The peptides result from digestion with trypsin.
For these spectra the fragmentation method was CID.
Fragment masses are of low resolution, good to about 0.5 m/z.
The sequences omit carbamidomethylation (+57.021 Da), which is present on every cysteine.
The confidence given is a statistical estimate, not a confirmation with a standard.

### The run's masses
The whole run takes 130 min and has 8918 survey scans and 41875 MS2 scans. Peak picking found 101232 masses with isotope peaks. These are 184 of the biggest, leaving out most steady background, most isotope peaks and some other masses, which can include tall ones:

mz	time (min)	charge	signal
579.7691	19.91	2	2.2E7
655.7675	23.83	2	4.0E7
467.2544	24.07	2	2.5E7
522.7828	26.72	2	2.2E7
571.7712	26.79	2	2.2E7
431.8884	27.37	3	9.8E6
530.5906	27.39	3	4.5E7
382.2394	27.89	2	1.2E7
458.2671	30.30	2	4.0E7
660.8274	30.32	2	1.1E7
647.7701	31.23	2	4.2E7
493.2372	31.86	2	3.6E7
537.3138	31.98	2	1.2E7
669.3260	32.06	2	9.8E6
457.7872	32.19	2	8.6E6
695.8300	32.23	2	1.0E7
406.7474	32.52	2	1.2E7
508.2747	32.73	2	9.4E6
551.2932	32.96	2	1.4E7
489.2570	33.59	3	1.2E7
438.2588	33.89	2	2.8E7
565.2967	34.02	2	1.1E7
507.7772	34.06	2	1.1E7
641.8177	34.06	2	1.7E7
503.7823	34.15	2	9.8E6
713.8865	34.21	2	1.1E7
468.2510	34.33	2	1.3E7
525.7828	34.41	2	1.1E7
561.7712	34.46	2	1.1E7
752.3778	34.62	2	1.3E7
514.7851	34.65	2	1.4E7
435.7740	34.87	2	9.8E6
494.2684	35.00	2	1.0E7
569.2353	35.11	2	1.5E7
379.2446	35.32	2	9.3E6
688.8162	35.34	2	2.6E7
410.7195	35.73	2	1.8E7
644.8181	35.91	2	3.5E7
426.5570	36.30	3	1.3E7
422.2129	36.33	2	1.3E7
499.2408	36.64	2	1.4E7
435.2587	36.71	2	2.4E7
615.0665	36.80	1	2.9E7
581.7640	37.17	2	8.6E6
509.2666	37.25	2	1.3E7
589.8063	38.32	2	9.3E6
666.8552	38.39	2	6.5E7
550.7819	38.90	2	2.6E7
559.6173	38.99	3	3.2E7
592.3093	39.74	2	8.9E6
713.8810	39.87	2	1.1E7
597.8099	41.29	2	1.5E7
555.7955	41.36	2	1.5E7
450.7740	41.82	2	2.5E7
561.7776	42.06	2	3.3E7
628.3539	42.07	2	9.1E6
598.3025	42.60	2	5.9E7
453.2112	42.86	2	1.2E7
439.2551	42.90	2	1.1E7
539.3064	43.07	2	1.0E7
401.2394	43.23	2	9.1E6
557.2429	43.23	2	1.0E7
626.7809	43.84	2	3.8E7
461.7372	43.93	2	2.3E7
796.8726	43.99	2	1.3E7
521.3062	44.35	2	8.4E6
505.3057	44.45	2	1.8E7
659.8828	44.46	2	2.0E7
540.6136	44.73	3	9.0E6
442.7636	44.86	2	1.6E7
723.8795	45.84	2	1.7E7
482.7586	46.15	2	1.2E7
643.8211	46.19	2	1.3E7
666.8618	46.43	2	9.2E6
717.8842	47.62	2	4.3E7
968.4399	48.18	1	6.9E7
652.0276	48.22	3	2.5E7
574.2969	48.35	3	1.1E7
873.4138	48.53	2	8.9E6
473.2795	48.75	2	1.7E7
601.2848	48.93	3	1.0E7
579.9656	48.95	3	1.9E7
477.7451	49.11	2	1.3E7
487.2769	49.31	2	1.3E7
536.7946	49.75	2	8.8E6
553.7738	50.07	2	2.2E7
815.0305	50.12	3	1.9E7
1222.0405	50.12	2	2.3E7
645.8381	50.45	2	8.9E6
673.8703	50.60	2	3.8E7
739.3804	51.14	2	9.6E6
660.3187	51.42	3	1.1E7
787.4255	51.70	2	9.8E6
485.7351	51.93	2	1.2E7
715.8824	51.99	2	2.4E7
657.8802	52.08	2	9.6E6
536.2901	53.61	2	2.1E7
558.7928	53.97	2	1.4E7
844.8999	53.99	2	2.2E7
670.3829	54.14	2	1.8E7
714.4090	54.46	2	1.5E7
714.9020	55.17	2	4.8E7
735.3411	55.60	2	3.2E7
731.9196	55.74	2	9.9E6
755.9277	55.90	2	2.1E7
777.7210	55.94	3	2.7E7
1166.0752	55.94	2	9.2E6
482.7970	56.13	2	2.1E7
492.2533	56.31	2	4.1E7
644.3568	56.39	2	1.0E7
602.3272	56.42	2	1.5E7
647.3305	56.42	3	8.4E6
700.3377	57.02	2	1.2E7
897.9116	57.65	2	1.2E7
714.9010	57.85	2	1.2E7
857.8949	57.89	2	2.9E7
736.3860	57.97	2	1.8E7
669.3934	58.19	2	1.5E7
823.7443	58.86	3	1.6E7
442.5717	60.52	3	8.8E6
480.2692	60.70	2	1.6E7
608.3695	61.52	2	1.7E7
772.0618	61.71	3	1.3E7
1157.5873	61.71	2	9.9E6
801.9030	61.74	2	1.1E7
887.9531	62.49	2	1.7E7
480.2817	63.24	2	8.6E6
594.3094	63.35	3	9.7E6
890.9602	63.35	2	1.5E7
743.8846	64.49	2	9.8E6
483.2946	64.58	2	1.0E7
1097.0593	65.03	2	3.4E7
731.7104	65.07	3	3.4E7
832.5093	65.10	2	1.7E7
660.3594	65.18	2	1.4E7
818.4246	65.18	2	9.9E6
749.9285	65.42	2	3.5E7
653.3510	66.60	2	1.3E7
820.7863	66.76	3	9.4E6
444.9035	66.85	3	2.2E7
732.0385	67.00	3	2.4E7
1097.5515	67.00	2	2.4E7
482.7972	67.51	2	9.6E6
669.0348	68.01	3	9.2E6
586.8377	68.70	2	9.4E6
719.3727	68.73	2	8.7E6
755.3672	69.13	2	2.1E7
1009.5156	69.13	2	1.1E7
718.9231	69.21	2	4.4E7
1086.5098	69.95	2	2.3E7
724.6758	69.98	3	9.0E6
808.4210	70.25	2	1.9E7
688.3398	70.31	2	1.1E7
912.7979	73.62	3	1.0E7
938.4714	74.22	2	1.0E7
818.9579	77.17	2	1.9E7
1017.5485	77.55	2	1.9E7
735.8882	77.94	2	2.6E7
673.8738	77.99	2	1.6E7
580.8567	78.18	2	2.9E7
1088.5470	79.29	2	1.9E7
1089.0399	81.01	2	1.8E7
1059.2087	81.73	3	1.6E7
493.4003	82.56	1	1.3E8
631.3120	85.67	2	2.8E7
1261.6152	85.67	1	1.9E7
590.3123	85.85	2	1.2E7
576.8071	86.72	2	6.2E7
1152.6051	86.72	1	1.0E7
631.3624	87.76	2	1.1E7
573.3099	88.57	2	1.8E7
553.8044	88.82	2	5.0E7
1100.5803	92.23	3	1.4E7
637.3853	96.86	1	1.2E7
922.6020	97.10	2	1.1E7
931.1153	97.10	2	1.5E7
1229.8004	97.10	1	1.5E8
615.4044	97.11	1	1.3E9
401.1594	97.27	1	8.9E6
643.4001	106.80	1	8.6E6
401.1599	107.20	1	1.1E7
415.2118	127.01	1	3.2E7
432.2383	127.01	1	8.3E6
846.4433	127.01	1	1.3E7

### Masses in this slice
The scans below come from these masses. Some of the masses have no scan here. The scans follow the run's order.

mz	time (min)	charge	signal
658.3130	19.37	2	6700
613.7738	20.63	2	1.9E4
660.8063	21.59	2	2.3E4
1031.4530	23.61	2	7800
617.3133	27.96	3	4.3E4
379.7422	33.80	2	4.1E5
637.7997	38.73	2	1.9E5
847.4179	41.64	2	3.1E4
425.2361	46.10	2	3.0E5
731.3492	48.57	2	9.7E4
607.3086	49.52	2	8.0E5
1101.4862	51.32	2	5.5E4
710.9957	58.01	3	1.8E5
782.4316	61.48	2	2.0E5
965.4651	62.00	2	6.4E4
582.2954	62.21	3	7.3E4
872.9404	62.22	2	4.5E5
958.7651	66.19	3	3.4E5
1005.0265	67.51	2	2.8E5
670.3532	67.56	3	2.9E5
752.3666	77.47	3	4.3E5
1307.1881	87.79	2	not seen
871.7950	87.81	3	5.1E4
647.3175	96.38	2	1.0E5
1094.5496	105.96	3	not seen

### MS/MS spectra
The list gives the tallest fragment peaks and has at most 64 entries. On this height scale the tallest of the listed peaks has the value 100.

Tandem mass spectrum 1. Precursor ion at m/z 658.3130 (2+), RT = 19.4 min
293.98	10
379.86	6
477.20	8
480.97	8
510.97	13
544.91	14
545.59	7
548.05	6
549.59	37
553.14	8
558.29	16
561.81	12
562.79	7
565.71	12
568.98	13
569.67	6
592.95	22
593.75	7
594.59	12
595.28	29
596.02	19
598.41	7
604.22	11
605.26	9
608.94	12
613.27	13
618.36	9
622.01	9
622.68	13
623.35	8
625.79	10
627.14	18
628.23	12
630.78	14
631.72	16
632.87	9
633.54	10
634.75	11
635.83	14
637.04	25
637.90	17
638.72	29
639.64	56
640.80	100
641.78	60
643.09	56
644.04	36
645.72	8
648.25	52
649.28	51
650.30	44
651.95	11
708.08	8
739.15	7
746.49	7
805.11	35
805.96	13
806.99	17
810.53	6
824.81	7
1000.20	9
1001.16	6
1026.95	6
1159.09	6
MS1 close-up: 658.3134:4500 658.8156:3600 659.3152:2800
Likeliest peptide: (+42.01)-ASPGRPACTSNR
Est. probability: 60%
Labelled peaks: 477.20 y(4), 637.04 y(5), 708.08 y(6), 805.11 y(7), 480.97 y(8)^2, 558.29 y(10)^2, 510.97 b(5), 1000.20 y(9)-18, 805.96 y(7) M+1, 1001.16 y(9)-18 M+1

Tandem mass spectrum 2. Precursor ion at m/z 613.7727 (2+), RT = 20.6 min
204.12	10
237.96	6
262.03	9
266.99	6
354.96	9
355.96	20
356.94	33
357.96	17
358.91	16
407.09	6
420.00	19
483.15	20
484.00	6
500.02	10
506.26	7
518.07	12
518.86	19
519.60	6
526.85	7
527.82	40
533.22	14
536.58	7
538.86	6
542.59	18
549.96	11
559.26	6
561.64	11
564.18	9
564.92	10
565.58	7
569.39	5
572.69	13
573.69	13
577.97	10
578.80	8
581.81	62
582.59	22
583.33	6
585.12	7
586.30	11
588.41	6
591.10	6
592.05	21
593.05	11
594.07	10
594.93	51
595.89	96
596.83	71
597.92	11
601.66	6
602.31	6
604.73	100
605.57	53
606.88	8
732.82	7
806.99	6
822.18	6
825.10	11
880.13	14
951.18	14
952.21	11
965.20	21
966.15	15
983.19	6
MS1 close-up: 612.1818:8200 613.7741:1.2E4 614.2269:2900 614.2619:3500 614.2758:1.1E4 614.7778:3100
Likeliest peptide: M(+15.99)QAM(+15.99)EALSEGK
Est. probability: 95%
Labelled peaks: 204.12 y(2), 420.00 y(4), 533.22 y(5), 266.99 y(5)^2, 880.13 y(8), 951.18 y(9), 806.99 b(7), 604.73 precursor-18^2, 952.21 y(9) M+1

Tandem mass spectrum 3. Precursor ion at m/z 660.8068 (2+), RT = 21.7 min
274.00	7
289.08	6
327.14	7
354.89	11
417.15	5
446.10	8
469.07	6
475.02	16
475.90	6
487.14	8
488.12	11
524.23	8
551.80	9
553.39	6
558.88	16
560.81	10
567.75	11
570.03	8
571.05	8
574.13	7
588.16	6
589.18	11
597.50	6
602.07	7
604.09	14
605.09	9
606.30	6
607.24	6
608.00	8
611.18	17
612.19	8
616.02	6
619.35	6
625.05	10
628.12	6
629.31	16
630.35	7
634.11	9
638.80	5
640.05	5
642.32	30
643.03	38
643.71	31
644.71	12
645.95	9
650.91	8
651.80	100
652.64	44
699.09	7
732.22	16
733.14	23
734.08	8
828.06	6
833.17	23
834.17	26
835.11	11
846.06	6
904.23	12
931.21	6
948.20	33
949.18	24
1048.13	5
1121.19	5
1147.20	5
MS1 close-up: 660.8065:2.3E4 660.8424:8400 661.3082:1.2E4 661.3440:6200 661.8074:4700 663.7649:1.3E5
Likeliest peptide: ADSVNTEESVNR
Est. probability: 99%
Labelled peaks: 289.08 y(2), 475.02 y(4), 604.09 y(5), 733.14 y(6), 834.17 y(7), 948.20 y(8), 524.23 y(9)^2, 567.75 y(10)^2, 625.05 y(11)^2, 274.00 b(3), 487.14 b(5), 588.16 b(6), 846.06 b(8), 931.21 y(8)-17, 354.89 b(4)-18, 469.07 b(5)-18, 570.03 b(6)-18, 699.09 b(7)-18, 828.06 b(8)-18, 651.80 precursor-18^2, 475.90 y(4) M+1, 734.08 y(6) M+1, 835.11 y(7) M+1, 949.18 y(8) M+1

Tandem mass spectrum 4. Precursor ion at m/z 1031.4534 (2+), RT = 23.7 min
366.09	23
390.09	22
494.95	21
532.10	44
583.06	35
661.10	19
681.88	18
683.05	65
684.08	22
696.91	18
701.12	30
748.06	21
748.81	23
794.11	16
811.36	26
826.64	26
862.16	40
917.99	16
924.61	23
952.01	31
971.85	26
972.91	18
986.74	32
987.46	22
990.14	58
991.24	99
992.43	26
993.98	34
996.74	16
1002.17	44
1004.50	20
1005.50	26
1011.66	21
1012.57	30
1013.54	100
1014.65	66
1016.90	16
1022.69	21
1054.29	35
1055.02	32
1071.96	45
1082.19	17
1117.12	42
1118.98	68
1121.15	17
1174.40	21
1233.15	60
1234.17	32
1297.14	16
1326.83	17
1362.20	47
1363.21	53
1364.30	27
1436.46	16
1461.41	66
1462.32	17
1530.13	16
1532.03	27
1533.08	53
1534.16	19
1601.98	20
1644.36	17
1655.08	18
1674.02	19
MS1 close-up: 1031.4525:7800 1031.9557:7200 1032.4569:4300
Likeliest peptide: EANSQAVENEGANSEAAENK
Est. probability: 99%
Labelled peaks: 390.09 y(3), 532.10 y(5), 661.10 y(6), 748.06 y(7), 862.16 y(8), 990.14 y(10), 1233.15 y(12), 1362.20 y(13), 1461.41 y(14), 583.06 b(6)-18, 683.05 b(7)-17, 1054.29 b(10)-18, 1297.14 b(13)-17, 681.88 y(13)^2 or b(7)-18, 684.08 b(7)-17 M+1, 1234.17 y(12) M+1, 1462.32 y(14) M+1

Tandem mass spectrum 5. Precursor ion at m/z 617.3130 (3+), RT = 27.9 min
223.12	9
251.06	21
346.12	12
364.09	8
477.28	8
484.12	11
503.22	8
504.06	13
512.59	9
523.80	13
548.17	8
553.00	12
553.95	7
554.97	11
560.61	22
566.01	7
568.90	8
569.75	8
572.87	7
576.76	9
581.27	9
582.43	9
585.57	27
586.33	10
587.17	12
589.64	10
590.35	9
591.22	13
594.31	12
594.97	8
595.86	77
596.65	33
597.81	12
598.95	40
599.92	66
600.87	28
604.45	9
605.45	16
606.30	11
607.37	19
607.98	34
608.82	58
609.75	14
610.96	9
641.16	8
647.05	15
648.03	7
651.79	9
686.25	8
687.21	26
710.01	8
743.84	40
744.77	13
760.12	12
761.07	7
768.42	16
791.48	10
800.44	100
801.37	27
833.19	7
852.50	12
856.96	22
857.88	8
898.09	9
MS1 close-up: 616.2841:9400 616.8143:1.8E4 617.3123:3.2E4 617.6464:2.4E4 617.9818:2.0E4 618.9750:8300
Likeliest peptide: HLIIAGM(+15.99)TVQEHAGNDK
Est. probability: 99%
Labelled peaks: 504.06 y(5), 641.16 y(6), 651.79 y(12)^2, 687.21 y(13)^2, 743.84 y(14)^2, 800.44 y(15)^2, 856.96 y(16)^2, 251.06 b(2), 364.09 b(3), 477.28 b(4), 548.17 b(5), 852.50 b(16)^2, 346.12 b(3)-18, 223.12 a(2), 605.45 b(11)^2 or b(6)

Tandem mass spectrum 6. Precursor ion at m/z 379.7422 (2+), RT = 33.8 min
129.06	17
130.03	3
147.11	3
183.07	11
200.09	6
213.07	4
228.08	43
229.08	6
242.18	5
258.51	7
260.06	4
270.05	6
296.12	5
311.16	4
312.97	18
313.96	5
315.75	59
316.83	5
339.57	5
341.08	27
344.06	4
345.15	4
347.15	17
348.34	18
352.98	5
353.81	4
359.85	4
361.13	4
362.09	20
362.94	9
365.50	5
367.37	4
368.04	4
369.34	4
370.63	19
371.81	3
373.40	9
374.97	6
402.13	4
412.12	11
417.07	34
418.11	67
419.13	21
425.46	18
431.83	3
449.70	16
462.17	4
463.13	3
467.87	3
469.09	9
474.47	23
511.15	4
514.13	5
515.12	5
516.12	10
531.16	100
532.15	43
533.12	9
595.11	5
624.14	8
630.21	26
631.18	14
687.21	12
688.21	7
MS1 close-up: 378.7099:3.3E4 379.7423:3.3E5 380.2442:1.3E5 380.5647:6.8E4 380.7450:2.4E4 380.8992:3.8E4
Likeliest peptide: AGVLASLK
Est. probability: 95%
Labelled peaks: 147.11 y(1), 260.06 y(2), 347.15 y(3), 418.11 y(4), 531.16 y(5), 630.21 y(6), 315.75 y(6)^2, 687.21 y(7), 228.08 b(3), 341.08 b(4), 412.12 b(5), 200.09 a(3), 129.06 b(2) or y(1)-18, 370.63 precursor-18^2, 419.13 y(4) M+1, 532.15 y(5) M+1, 631.18 y(6) M+1

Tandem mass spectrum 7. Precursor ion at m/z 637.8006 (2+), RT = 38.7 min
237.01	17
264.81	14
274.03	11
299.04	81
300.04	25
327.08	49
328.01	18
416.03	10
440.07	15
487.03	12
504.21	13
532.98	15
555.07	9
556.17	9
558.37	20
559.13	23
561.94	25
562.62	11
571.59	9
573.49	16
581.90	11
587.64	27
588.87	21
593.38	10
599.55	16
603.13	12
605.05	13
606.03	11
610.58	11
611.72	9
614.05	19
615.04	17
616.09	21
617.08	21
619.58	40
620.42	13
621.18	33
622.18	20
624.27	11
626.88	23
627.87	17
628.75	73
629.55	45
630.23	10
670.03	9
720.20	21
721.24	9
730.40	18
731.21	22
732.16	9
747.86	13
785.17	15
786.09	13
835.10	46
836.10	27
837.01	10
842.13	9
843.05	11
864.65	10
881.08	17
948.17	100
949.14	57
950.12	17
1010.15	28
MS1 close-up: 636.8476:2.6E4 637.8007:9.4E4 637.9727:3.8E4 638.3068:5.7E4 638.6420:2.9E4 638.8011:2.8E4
Likeliest peptide: YYLDDTTEVR
Est. probability: 85%
Labelled peaks: 274.03 y(2), 504.21 y(4), 605.05 y(5), 720.20 y(6), 835.10 y(7), 948.17 y(8), 556.17 y(9)^2, 327.08 b(2), 440.07 b(3), 555.07 b(4), 670.03 b(5), 299.04 a(2), 628.75 precursor-18^2, 721.24 y(6) M+1, 836.10 y(7) M+1, 949.14 y(8) M+1

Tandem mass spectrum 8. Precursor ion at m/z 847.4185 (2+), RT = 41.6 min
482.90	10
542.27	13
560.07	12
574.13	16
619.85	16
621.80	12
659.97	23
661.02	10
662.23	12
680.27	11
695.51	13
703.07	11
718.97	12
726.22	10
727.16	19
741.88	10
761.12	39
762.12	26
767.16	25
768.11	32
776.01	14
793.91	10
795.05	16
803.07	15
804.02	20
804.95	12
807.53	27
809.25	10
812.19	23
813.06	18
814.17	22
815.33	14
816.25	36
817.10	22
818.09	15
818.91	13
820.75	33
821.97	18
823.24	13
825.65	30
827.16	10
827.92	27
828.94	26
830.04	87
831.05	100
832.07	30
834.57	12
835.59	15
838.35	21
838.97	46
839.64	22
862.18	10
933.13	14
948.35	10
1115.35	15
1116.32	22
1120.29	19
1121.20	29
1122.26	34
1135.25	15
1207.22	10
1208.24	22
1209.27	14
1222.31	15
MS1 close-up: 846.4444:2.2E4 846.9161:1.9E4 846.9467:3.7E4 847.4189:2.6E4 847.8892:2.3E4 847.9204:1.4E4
Likeliest peptide: VNCISPYVTPTPM(+15.99)AK
Est. probability: 35%
Labelled peaks: 761.12 y(7), 574.13 b(5), 834.57 b(7), 838.35 precursor-18^2

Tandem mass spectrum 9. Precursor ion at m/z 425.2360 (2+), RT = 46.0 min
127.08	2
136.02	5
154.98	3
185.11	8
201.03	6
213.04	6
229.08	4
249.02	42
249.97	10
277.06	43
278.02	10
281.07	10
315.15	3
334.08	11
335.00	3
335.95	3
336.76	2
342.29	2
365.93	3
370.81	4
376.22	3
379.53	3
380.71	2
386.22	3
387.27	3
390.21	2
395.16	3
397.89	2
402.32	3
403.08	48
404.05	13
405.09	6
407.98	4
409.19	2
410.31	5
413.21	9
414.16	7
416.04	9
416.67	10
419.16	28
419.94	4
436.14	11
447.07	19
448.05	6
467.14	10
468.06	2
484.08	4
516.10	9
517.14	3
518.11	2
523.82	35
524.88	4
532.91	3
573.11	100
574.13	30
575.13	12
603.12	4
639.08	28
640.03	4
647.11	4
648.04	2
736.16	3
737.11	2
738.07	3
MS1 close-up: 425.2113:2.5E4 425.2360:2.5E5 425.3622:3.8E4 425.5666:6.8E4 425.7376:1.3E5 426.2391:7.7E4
Likeliest peptide: LYGLPMR
Est. probability: 40%
Labelled peaks: 403.08 y(3), 516.10 y(4), 573.11 y(5), 736.16 y(6), 277.06 b(2), 334.08 b(3), 447.07 b(4), 249.02 a(2), 419.16 a(4), 416.04 precursor-18^2, 136.02 imm(Y), 404.05 y(3) M+1, 448.05 b(4) M+1, 517.14 y(4) M+1, 574.13 y(5) M+1

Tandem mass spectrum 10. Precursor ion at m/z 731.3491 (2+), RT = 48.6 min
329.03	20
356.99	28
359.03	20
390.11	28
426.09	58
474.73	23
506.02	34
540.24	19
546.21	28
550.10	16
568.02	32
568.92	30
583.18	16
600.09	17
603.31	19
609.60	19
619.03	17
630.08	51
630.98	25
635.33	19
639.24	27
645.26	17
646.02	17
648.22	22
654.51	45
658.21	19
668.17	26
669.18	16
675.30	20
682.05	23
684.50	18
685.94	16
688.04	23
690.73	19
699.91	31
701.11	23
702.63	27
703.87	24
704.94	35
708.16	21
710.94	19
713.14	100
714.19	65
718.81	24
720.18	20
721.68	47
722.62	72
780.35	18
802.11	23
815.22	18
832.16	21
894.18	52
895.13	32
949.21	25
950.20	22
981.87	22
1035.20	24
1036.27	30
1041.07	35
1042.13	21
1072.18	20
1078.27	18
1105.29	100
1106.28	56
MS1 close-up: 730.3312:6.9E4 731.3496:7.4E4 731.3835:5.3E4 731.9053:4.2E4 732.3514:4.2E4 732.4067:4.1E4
Likeliest peptide: SGIYFYTPEQEK
Est. probability: 30%
Labelled peaks: 630.08 y(5), 894.18 y(7), 1041.07 y(8), 568.02 b(5), 832.16 b(7), 550.10 b(5)-18, 630.98 y(5) M+1, 895.13 y(7) M+1, 1042.13 y(8) M+1

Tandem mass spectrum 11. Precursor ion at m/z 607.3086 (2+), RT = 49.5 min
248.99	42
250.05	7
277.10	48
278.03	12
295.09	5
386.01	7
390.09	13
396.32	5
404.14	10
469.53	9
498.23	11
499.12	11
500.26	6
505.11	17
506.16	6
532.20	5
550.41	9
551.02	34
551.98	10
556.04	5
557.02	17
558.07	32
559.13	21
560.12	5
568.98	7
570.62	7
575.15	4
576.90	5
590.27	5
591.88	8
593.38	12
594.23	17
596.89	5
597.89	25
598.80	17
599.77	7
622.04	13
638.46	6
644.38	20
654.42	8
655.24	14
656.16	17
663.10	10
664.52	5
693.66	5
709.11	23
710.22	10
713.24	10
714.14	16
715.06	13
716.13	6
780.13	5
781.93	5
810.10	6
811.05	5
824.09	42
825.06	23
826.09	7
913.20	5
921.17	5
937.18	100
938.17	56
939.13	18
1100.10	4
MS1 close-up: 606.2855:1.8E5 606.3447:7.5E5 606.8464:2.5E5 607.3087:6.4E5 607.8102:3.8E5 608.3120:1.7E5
Likeliest peptide: LYLDSAFEQK
Est. probability: 99%
Labelled peaks: 404.14 y(3), 551.02 y(4), 622.04 y(5), 709.11 y(6), 824.09 y(7), 937.18 y(8), 277.10 b(2), 390.09 b(3), 505.11 b(4), 591.88 b(5), 663.10 b(6), 810.10 b(7), 386.01 y(3)-18, 921.17 b(8)-18, 248.99 a(2), 597.89 precursor-18^2, 506.16 b(4) M+1, 551.98 y(4) M+1, 710.22 y(6) M+1, 825.06 y(7) M+1, 938.17 y(8) M+1

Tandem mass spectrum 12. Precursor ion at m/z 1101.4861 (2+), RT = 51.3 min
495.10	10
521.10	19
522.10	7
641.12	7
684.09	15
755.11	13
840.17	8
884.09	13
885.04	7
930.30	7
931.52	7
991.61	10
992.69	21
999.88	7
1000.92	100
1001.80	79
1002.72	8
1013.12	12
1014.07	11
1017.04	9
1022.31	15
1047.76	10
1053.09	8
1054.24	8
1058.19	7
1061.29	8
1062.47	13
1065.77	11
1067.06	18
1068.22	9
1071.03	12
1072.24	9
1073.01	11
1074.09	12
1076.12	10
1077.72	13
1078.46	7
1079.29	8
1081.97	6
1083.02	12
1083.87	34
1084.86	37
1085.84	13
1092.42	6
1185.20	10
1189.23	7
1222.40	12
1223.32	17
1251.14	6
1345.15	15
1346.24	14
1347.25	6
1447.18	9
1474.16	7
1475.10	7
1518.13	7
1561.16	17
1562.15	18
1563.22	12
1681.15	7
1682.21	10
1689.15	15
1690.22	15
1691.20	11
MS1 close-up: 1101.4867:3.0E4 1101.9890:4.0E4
Likeliest peptide: SNPTLQSECTAEEAYTWSK
Est. probability: 99%
Labelled peaks: 521.10 y(4), 684.09 y(5), 755.11 y(6), 884.09 y(7), 1013.12 y(8), 1185.20 y(10), 1345.15 y(11), 1561.16 y(13), 1000.92 y(17)^2, 641.12 b(6), 1017.04 b(9), 1189.23 b(11), 1447.18 b(13), 495.10 b(5)-18, 840.17 b(8)-17, 1092.42 precursor-18^2, 522.10 y(4) M+1, 885.04 y(7) M+1, 1346.24 y(11) M+1, 1562.15 y(13) M+1

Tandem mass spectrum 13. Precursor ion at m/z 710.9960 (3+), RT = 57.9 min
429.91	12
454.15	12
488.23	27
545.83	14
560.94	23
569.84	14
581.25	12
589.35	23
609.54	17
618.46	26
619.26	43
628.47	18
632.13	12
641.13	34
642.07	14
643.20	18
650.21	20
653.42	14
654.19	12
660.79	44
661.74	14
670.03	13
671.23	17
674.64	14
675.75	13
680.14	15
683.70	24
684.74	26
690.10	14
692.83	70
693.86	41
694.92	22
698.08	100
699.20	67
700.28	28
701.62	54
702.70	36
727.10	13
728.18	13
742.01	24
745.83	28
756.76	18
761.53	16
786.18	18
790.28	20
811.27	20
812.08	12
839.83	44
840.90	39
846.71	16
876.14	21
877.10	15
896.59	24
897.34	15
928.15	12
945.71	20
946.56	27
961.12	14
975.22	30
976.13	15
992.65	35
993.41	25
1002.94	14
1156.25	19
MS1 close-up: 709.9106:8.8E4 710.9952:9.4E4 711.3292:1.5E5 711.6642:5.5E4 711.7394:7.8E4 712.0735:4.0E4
Likeliest peptide: KEFGVDSLVDDDLGSDYEK
Est. probability: 99%
Labelled peaks: 641.13 y(5), 698.08 y(6), 811.27 y(7), 1156.25 y(10), 684.74 y(12)^2, 876.14 b(8), 975.22 b(9), 488.23 b(9)^2, 545.83 b(10)^2, 660.79 b(12)^2, 745.83 b(14)^2, 846.71 b(16)^2, 992.65 b(18)^2, 928.15 b(17)^2 or y(17)-18^2, 642.07 y(5) M+1, 812.08 y(7) M+1, 976.13 b(9) M+1

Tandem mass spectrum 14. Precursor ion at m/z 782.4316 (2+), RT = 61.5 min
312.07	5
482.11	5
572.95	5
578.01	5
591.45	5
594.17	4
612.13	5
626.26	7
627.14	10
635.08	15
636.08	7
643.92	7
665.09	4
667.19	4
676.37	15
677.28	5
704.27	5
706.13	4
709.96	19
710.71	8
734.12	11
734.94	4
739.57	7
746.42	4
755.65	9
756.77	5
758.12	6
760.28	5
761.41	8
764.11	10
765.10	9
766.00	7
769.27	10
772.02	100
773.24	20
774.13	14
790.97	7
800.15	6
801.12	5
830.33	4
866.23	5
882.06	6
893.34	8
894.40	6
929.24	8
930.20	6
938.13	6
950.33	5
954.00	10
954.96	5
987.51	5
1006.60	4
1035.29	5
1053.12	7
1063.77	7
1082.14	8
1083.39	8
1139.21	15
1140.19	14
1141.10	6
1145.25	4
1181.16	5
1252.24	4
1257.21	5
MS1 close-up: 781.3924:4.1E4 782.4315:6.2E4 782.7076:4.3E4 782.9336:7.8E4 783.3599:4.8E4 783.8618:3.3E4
Likeliest peptide: IVVIGGSGFVGSAICK
Est. probability: 95%
Labelled peaks: 578.01 y(5), 635.08 y(6), 734.12 y(7), 938.13 y(9), 1082.14 y(11), 1139.21 y(12), 627.14 y(13)^2, 676.37 y(14)^2, 312.07 b(3), 482.11 b(5), 626.26 b(7), 830.33 b(9), 929.24 b(10), 665.09 b(8)-18, 636.08 y(6) M+1, 734.94 y(7) M+1

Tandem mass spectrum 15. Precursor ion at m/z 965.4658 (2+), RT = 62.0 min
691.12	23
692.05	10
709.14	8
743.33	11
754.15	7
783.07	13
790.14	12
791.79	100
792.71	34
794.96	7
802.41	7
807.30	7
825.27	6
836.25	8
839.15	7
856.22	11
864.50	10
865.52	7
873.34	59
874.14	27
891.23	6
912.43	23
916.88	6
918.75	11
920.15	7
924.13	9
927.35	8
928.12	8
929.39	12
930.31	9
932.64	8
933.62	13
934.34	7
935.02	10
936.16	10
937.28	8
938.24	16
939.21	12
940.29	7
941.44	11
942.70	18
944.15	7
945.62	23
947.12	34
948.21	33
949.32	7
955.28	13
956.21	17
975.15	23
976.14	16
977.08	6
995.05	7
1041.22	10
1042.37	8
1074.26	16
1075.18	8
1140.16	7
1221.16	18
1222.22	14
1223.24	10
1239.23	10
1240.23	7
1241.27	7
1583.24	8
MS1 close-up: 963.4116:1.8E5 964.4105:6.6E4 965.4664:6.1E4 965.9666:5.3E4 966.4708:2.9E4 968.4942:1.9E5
Likeliest peptide: LAYPTYFVGQVGEDAN(+0.98)GK
Est. probability: 85%
Labelled peaks: 790.14 y(8), 975.15 y(10), 1074.26 y(11), 743.33 y(14)^2, 791.79 y(15)^2, 873.34 y(16)^2, 709.14 b(6), 856.22 b(7), 955.28 b(8), 927.35 a(8), 691.12 y(7) or b(6)-18, 956.21 precursor-18^2, 976.14 y(10) M+1, 1075.18 y(11) M+1

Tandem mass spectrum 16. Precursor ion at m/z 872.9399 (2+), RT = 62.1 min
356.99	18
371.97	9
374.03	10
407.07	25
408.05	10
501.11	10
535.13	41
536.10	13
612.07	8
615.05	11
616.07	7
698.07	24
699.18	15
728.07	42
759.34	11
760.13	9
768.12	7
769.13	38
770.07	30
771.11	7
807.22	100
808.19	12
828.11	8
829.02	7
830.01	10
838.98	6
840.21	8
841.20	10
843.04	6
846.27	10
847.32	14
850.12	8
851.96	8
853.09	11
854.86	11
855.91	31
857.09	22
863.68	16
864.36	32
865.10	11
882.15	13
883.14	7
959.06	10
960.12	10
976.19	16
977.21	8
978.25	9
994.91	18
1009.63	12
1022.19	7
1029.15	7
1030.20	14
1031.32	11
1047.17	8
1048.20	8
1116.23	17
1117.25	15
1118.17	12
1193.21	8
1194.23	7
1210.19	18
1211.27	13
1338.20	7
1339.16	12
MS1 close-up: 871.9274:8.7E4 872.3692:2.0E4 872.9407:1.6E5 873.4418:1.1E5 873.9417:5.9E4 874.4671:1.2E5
Likeliest peptide: QVQCISFIAYKPAGY
Est. probability: 99%
Labelled peaks: 407.07 y(4), 535.13 y(5), 769.13 y(7), 882.15 y(8), 1116.23 y(10), 615.05 y(11)^2, 759.34 y(13)^2, 976.19 b(8), 1047.17 b(9), 1210.19 b(10), 1338.20 b(11), 612.07 b(5)-17, 846.27 b(7)-17, 1030.20 b(9)-17, 1193.21 b(10)-17, 698.07 y(6) or b(6)-18, 863.68 precursor-18^2, 408.05 y(4) M+1, 536.10 y(5) M+1, 883.14 y(8) M+1, 977.21 b(8) M+1, 1031.32 b(9)-17 M+1, 1117.25 y(10) M+1, 1194.23 b(10)-17 M+1, 1211.27 b(10) M+1

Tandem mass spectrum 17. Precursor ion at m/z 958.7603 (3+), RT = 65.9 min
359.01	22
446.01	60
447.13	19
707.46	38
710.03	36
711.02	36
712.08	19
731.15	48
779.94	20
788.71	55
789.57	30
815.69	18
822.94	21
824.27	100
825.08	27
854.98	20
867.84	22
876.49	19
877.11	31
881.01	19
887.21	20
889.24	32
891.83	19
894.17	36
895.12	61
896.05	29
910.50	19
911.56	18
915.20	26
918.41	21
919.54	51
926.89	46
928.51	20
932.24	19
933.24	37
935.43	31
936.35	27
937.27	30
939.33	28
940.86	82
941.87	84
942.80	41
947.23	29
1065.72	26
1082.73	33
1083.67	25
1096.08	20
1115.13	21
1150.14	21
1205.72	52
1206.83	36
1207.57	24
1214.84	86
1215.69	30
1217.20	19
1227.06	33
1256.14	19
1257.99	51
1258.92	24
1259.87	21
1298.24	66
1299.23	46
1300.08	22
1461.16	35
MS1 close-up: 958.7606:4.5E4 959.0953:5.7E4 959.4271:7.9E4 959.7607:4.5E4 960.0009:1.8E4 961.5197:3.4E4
Likeliest peptide: DSCPDKPDAQIWYN(+0.98)SCLLTYSPDK
Est. probability: 65%
Could also be: DSCPDKPDAQIWYNSCLLTYSPDK as its M+1 isotope, 20%
Labelled peaks (best match): 359.01 y(3), 446.01 y(4), 710.03 y(6), 822.94 y(7), 1298.24 y(11), 1461.16 y(12), 731.15 y(12)^2, 824.27 y(13)^2, 1150.14 y(19)^2, 1207.57 y(20)^2, 1256.14 y(21)^2, 915.20 b(8), 1227.06 b(11), 707.46 b(12)^2, 788.71 b(13)^2, 1082.73 b(18)^2, 1214.84 b(20)^2, 1096.08 y(9) or b(10)-18, 447.13 y(4) M+1, 1299.23 y(11) M+1

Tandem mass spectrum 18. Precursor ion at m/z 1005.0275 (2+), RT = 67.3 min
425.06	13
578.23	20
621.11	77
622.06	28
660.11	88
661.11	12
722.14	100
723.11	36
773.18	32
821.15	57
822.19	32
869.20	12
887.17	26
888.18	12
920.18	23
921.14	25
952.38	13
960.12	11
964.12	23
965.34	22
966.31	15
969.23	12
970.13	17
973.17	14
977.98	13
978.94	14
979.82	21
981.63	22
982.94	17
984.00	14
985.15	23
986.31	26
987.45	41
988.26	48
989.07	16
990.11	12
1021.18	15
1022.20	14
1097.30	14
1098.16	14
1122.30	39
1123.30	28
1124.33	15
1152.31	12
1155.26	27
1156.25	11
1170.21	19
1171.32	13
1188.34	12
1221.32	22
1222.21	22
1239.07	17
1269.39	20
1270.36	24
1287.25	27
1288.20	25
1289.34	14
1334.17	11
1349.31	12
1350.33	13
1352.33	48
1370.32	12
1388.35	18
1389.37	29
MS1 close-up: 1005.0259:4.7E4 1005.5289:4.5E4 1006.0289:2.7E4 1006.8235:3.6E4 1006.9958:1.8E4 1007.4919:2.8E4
Likeliest peptide: SAVSSVEGAVTTVVTPVYDK
Est. probability: 90%
Labelled peaks: 425.06 y(3), 621.11 y(5), 722.14 y(6), 821.15 y(7), 920.18 y(8), 1021.18 y(9), 1122.30 y(10), 1221.32 y(11), 660.11 b(7), 887.17 b(10), 988.26 b(11), 1188.34 b(13), 1388.35 b(15), 869.20 b(10)-18, 1269.39 b(14)-18, 622.06 y(5) M+1, 661.11 b(7) M+1, 723.11 y(6) M+1, 822.19 y(7) M+1, 888.18 b(10) M+1, 989.07 b(11) M+1, 1123.30 y(10) M+1

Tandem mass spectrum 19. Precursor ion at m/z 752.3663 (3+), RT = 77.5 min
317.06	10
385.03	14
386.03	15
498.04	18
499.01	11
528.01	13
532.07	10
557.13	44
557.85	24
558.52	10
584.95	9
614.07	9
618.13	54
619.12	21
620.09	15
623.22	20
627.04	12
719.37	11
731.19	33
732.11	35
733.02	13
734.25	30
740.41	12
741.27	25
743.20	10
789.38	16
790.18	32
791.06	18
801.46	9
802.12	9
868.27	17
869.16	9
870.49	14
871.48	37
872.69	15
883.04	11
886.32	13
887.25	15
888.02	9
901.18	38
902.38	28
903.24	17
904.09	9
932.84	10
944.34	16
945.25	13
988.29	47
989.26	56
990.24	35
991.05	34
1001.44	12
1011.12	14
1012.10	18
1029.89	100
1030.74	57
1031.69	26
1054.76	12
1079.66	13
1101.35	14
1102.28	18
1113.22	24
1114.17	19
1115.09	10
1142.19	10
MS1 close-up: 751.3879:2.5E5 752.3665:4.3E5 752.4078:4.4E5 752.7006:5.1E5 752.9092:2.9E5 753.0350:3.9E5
Likeliest peptide: PVGNFYAFDMPLLYVHDEK
Est. probability: 99%
Labelled peaks: 790.18 y(6), 557.13 y(9)^2, 623.22 y(10)^2, 789.38 y(13)^2, 944.34 y(15)^2, 1001.44 y(16)^2, 1029.89 y(17)^2, 1079.66 y(18)^2, 932.84 b(16)^2, 791.06 y(6) M+1

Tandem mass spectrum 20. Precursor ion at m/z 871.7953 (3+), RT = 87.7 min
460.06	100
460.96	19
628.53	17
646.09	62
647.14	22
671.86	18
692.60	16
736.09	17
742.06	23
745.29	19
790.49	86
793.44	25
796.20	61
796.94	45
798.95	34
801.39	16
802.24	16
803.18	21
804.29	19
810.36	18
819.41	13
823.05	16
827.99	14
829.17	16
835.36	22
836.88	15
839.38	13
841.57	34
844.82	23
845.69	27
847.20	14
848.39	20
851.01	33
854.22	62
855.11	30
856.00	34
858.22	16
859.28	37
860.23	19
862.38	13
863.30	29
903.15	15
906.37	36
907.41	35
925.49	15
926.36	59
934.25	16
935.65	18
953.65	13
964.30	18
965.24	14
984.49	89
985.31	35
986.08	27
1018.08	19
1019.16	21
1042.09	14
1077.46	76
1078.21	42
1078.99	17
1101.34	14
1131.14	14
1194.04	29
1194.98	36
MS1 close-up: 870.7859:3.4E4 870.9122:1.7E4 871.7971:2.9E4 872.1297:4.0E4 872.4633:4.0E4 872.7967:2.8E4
Likeliest peptide: LLPTSTSEGDVIIGVLDTGVWPESK
Est. probability: 90%
Labelled peaks: 460.06 y(4), 646.09 y(5), 745.29 y(6), 802.24 y(7), 1194.04 y(23)^2, 742.06 b(15)^2, 856.00 b(17)^2, 906.37 b(18)^2, 984.49 b(20)^2, 1077.46 b(21)^2, 460.96 y(4) M+1, 647.14 y(5) M+1

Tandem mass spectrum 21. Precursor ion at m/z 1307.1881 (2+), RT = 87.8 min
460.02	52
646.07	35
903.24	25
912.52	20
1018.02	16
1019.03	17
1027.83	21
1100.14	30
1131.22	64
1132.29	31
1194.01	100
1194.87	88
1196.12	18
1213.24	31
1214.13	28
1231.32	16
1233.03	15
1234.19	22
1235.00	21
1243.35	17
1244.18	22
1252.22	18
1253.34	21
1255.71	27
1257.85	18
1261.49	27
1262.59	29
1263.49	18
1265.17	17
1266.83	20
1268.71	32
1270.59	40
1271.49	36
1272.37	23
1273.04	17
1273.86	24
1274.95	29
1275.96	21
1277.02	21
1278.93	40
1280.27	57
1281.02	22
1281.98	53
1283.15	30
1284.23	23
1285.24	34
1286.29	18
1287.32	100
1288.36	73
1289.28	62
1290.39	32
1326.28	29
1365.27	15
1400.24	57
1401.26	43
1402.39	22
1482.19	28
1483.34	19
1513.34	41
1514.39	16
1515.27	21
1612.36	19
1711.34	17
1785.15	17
The same neutral mass as scan 20, in a different charge state and at about the same time. Shared peaks include that scan's y(4), y(5) and y(23)^2.
Likeliest peptide: LLPTSTSEGDVIIGVLDTGVWPESK
Est. probability: 90%
Labelled peaks: 460.02 y(4), 646.07 y(5), 903.24 y(8), 1018.02 y(9), 1131.22 y(10), 1287.32 y(12), 1400.24 y(13), 1513.34 y(14), 1194.01 y(23)^2, 1100.14 b(11), 1213.24 b(12), 1326.28 b(13), 1365.27 b(14)-18, 1132.29 y(10) M+1, 1214.13 b(12) M+1, 1288.36 y(12) M+1, 1401.26 y(13) M+1, 1514.39 y(14) M+1

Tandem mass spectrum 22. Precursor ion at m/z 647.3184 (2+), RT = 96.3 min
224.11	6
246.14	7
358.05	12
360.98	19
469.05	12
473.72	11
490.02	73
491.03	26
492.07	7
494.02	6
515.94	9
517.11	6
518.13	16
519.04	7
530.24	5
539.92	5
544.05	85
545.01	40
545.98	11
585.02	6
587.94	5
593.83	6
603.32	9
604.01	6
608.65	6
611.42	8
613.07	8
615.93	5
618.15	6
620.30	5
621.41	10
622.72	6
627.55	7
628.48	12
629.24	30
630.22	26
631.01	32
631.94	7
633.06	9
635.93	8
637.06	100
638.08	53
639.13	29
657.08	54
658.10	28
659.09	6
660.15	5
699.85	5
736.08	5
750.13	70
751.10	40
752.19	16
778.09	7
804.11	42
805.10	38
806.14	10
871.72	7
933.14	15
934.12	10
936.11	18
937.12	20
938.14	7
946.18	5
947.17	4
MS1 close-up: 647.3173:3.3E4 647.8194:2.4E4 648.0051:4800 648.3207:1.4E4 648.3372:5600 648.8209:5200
Likeliest peptide: (-17.03)-QFVWLFEDAR
Est. probability: 99%
Labelled peaks: 360.98 y(3), 490.02 y(4), 637.06 y(5), 750.13 y(6), 936.11 y(7), 469.05 y(7)^2, 518.13 y(8)^2, 358.05 b(3), 544.05 b(4), 657.08 b(5), 804.11 b(6), 933.14 b(7), 491.03 y(4) M+1, 545.01 b(4) M+1, 658.10 b(5) M+1, 751.10 y(6) M+1, 934.12 b(7) M+1

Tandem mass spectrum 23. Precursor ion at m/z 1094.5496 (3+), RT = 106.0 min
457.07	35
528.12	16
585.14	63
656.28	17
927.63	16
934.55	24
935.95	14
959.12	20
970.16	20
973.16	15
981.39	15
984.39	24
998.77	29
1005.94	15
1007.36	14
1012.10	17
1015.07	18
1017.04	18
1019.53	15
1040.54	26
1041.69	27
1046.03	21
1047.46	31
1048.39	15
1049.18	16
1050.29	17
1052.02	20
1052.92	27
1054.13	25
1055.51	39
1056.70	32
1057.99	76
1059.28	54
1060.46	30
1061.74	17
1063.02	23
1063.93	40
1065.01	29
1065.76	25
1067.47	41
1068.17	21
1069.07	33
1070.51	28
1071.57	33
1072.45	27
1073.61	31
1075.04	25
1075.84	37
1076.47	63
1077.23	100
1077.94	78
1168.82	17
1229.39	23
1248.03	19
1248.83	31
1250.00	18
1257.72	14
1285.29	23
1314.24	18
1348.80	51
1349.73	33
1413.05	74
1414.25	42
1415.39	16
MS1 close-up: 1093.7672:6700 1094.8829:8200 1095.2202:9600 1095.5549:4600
Likeliest peptide: QIGDEEIDEAALEQALAAAVTCTILAGAGPQR
Est. probability: 60%
Labelled peaks: 457.07 y(4), 528.12 y(5), 585.14 y(6), 656.28 y(7), 1248.83 y(25)^2, 934.55 b(18)^2, 970.16 b(19)^2, 1019.53 b(20)^2, 1348.80 b(26)^2, 1413.05 b(28)^2, 1248.03 b(24)-18^2

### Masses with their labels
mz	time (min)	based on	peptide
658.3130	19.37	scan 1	(+42.01)-ASPGRPACTSNR (uncertain)
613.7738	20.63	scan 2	M(+15.99)QAM(+15.99)EALSEGK
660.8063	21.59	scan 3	ADSVNTEESVNR
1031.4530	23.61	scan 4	EANSQAVENEGANSEAAENK
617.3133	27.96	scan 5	HLIIAGM(+15.99)TVQEHAGNDK
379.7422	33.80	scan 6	AGVLASLK
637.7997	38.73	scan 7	YYLDDTTEVR
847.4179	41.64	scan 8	VNCISPYVTPTPM(+15.99)AK (only a guess)
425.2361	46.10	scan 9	LYGLPMR (only a guess)
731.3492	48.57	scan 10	SGIYFYTPEQEK (only a guess)
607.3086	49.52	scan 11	LYLDSAFEQK
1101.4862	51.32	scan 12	SNPTLQSECTAEEAYTWSK
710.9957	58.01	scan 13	KEFGVDSLVDDDLGSDYEK
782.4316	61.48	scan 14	IVVIGGSGFVGSAICK
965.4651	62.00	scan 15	LAYPTYFVGQVGEDAN(+0.98)GK
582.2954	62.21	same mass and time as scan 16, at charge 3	QVQCISFIAYKPAGY
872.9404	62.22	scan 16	QVQCISFIAYKPAGY
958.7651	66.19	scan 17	DSCPDKPDAQIWYN(+0.98)SCLLTYSPDK (uncertain)
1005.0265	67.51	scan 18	SAVSSVEGAVTTVVTPVYDK
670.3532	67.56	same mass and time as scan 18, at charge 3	SAVSSVEGAVTTVVTPVYDK
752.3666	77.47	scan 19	PVGNFYAFDMPLLYVHDEK
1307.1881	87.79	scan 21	LLPTSTSEGDVIIGVLDTGVWPESK
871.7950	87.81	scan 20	LLPTSTSEGDVIIGVLDTGVWPESK
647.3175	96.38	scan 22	(-17.03)-QFVWLFEDAR
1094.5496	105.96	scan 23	QIGDEEIDEAALEQALAAAVTCTILAGAGPQR (uncertain)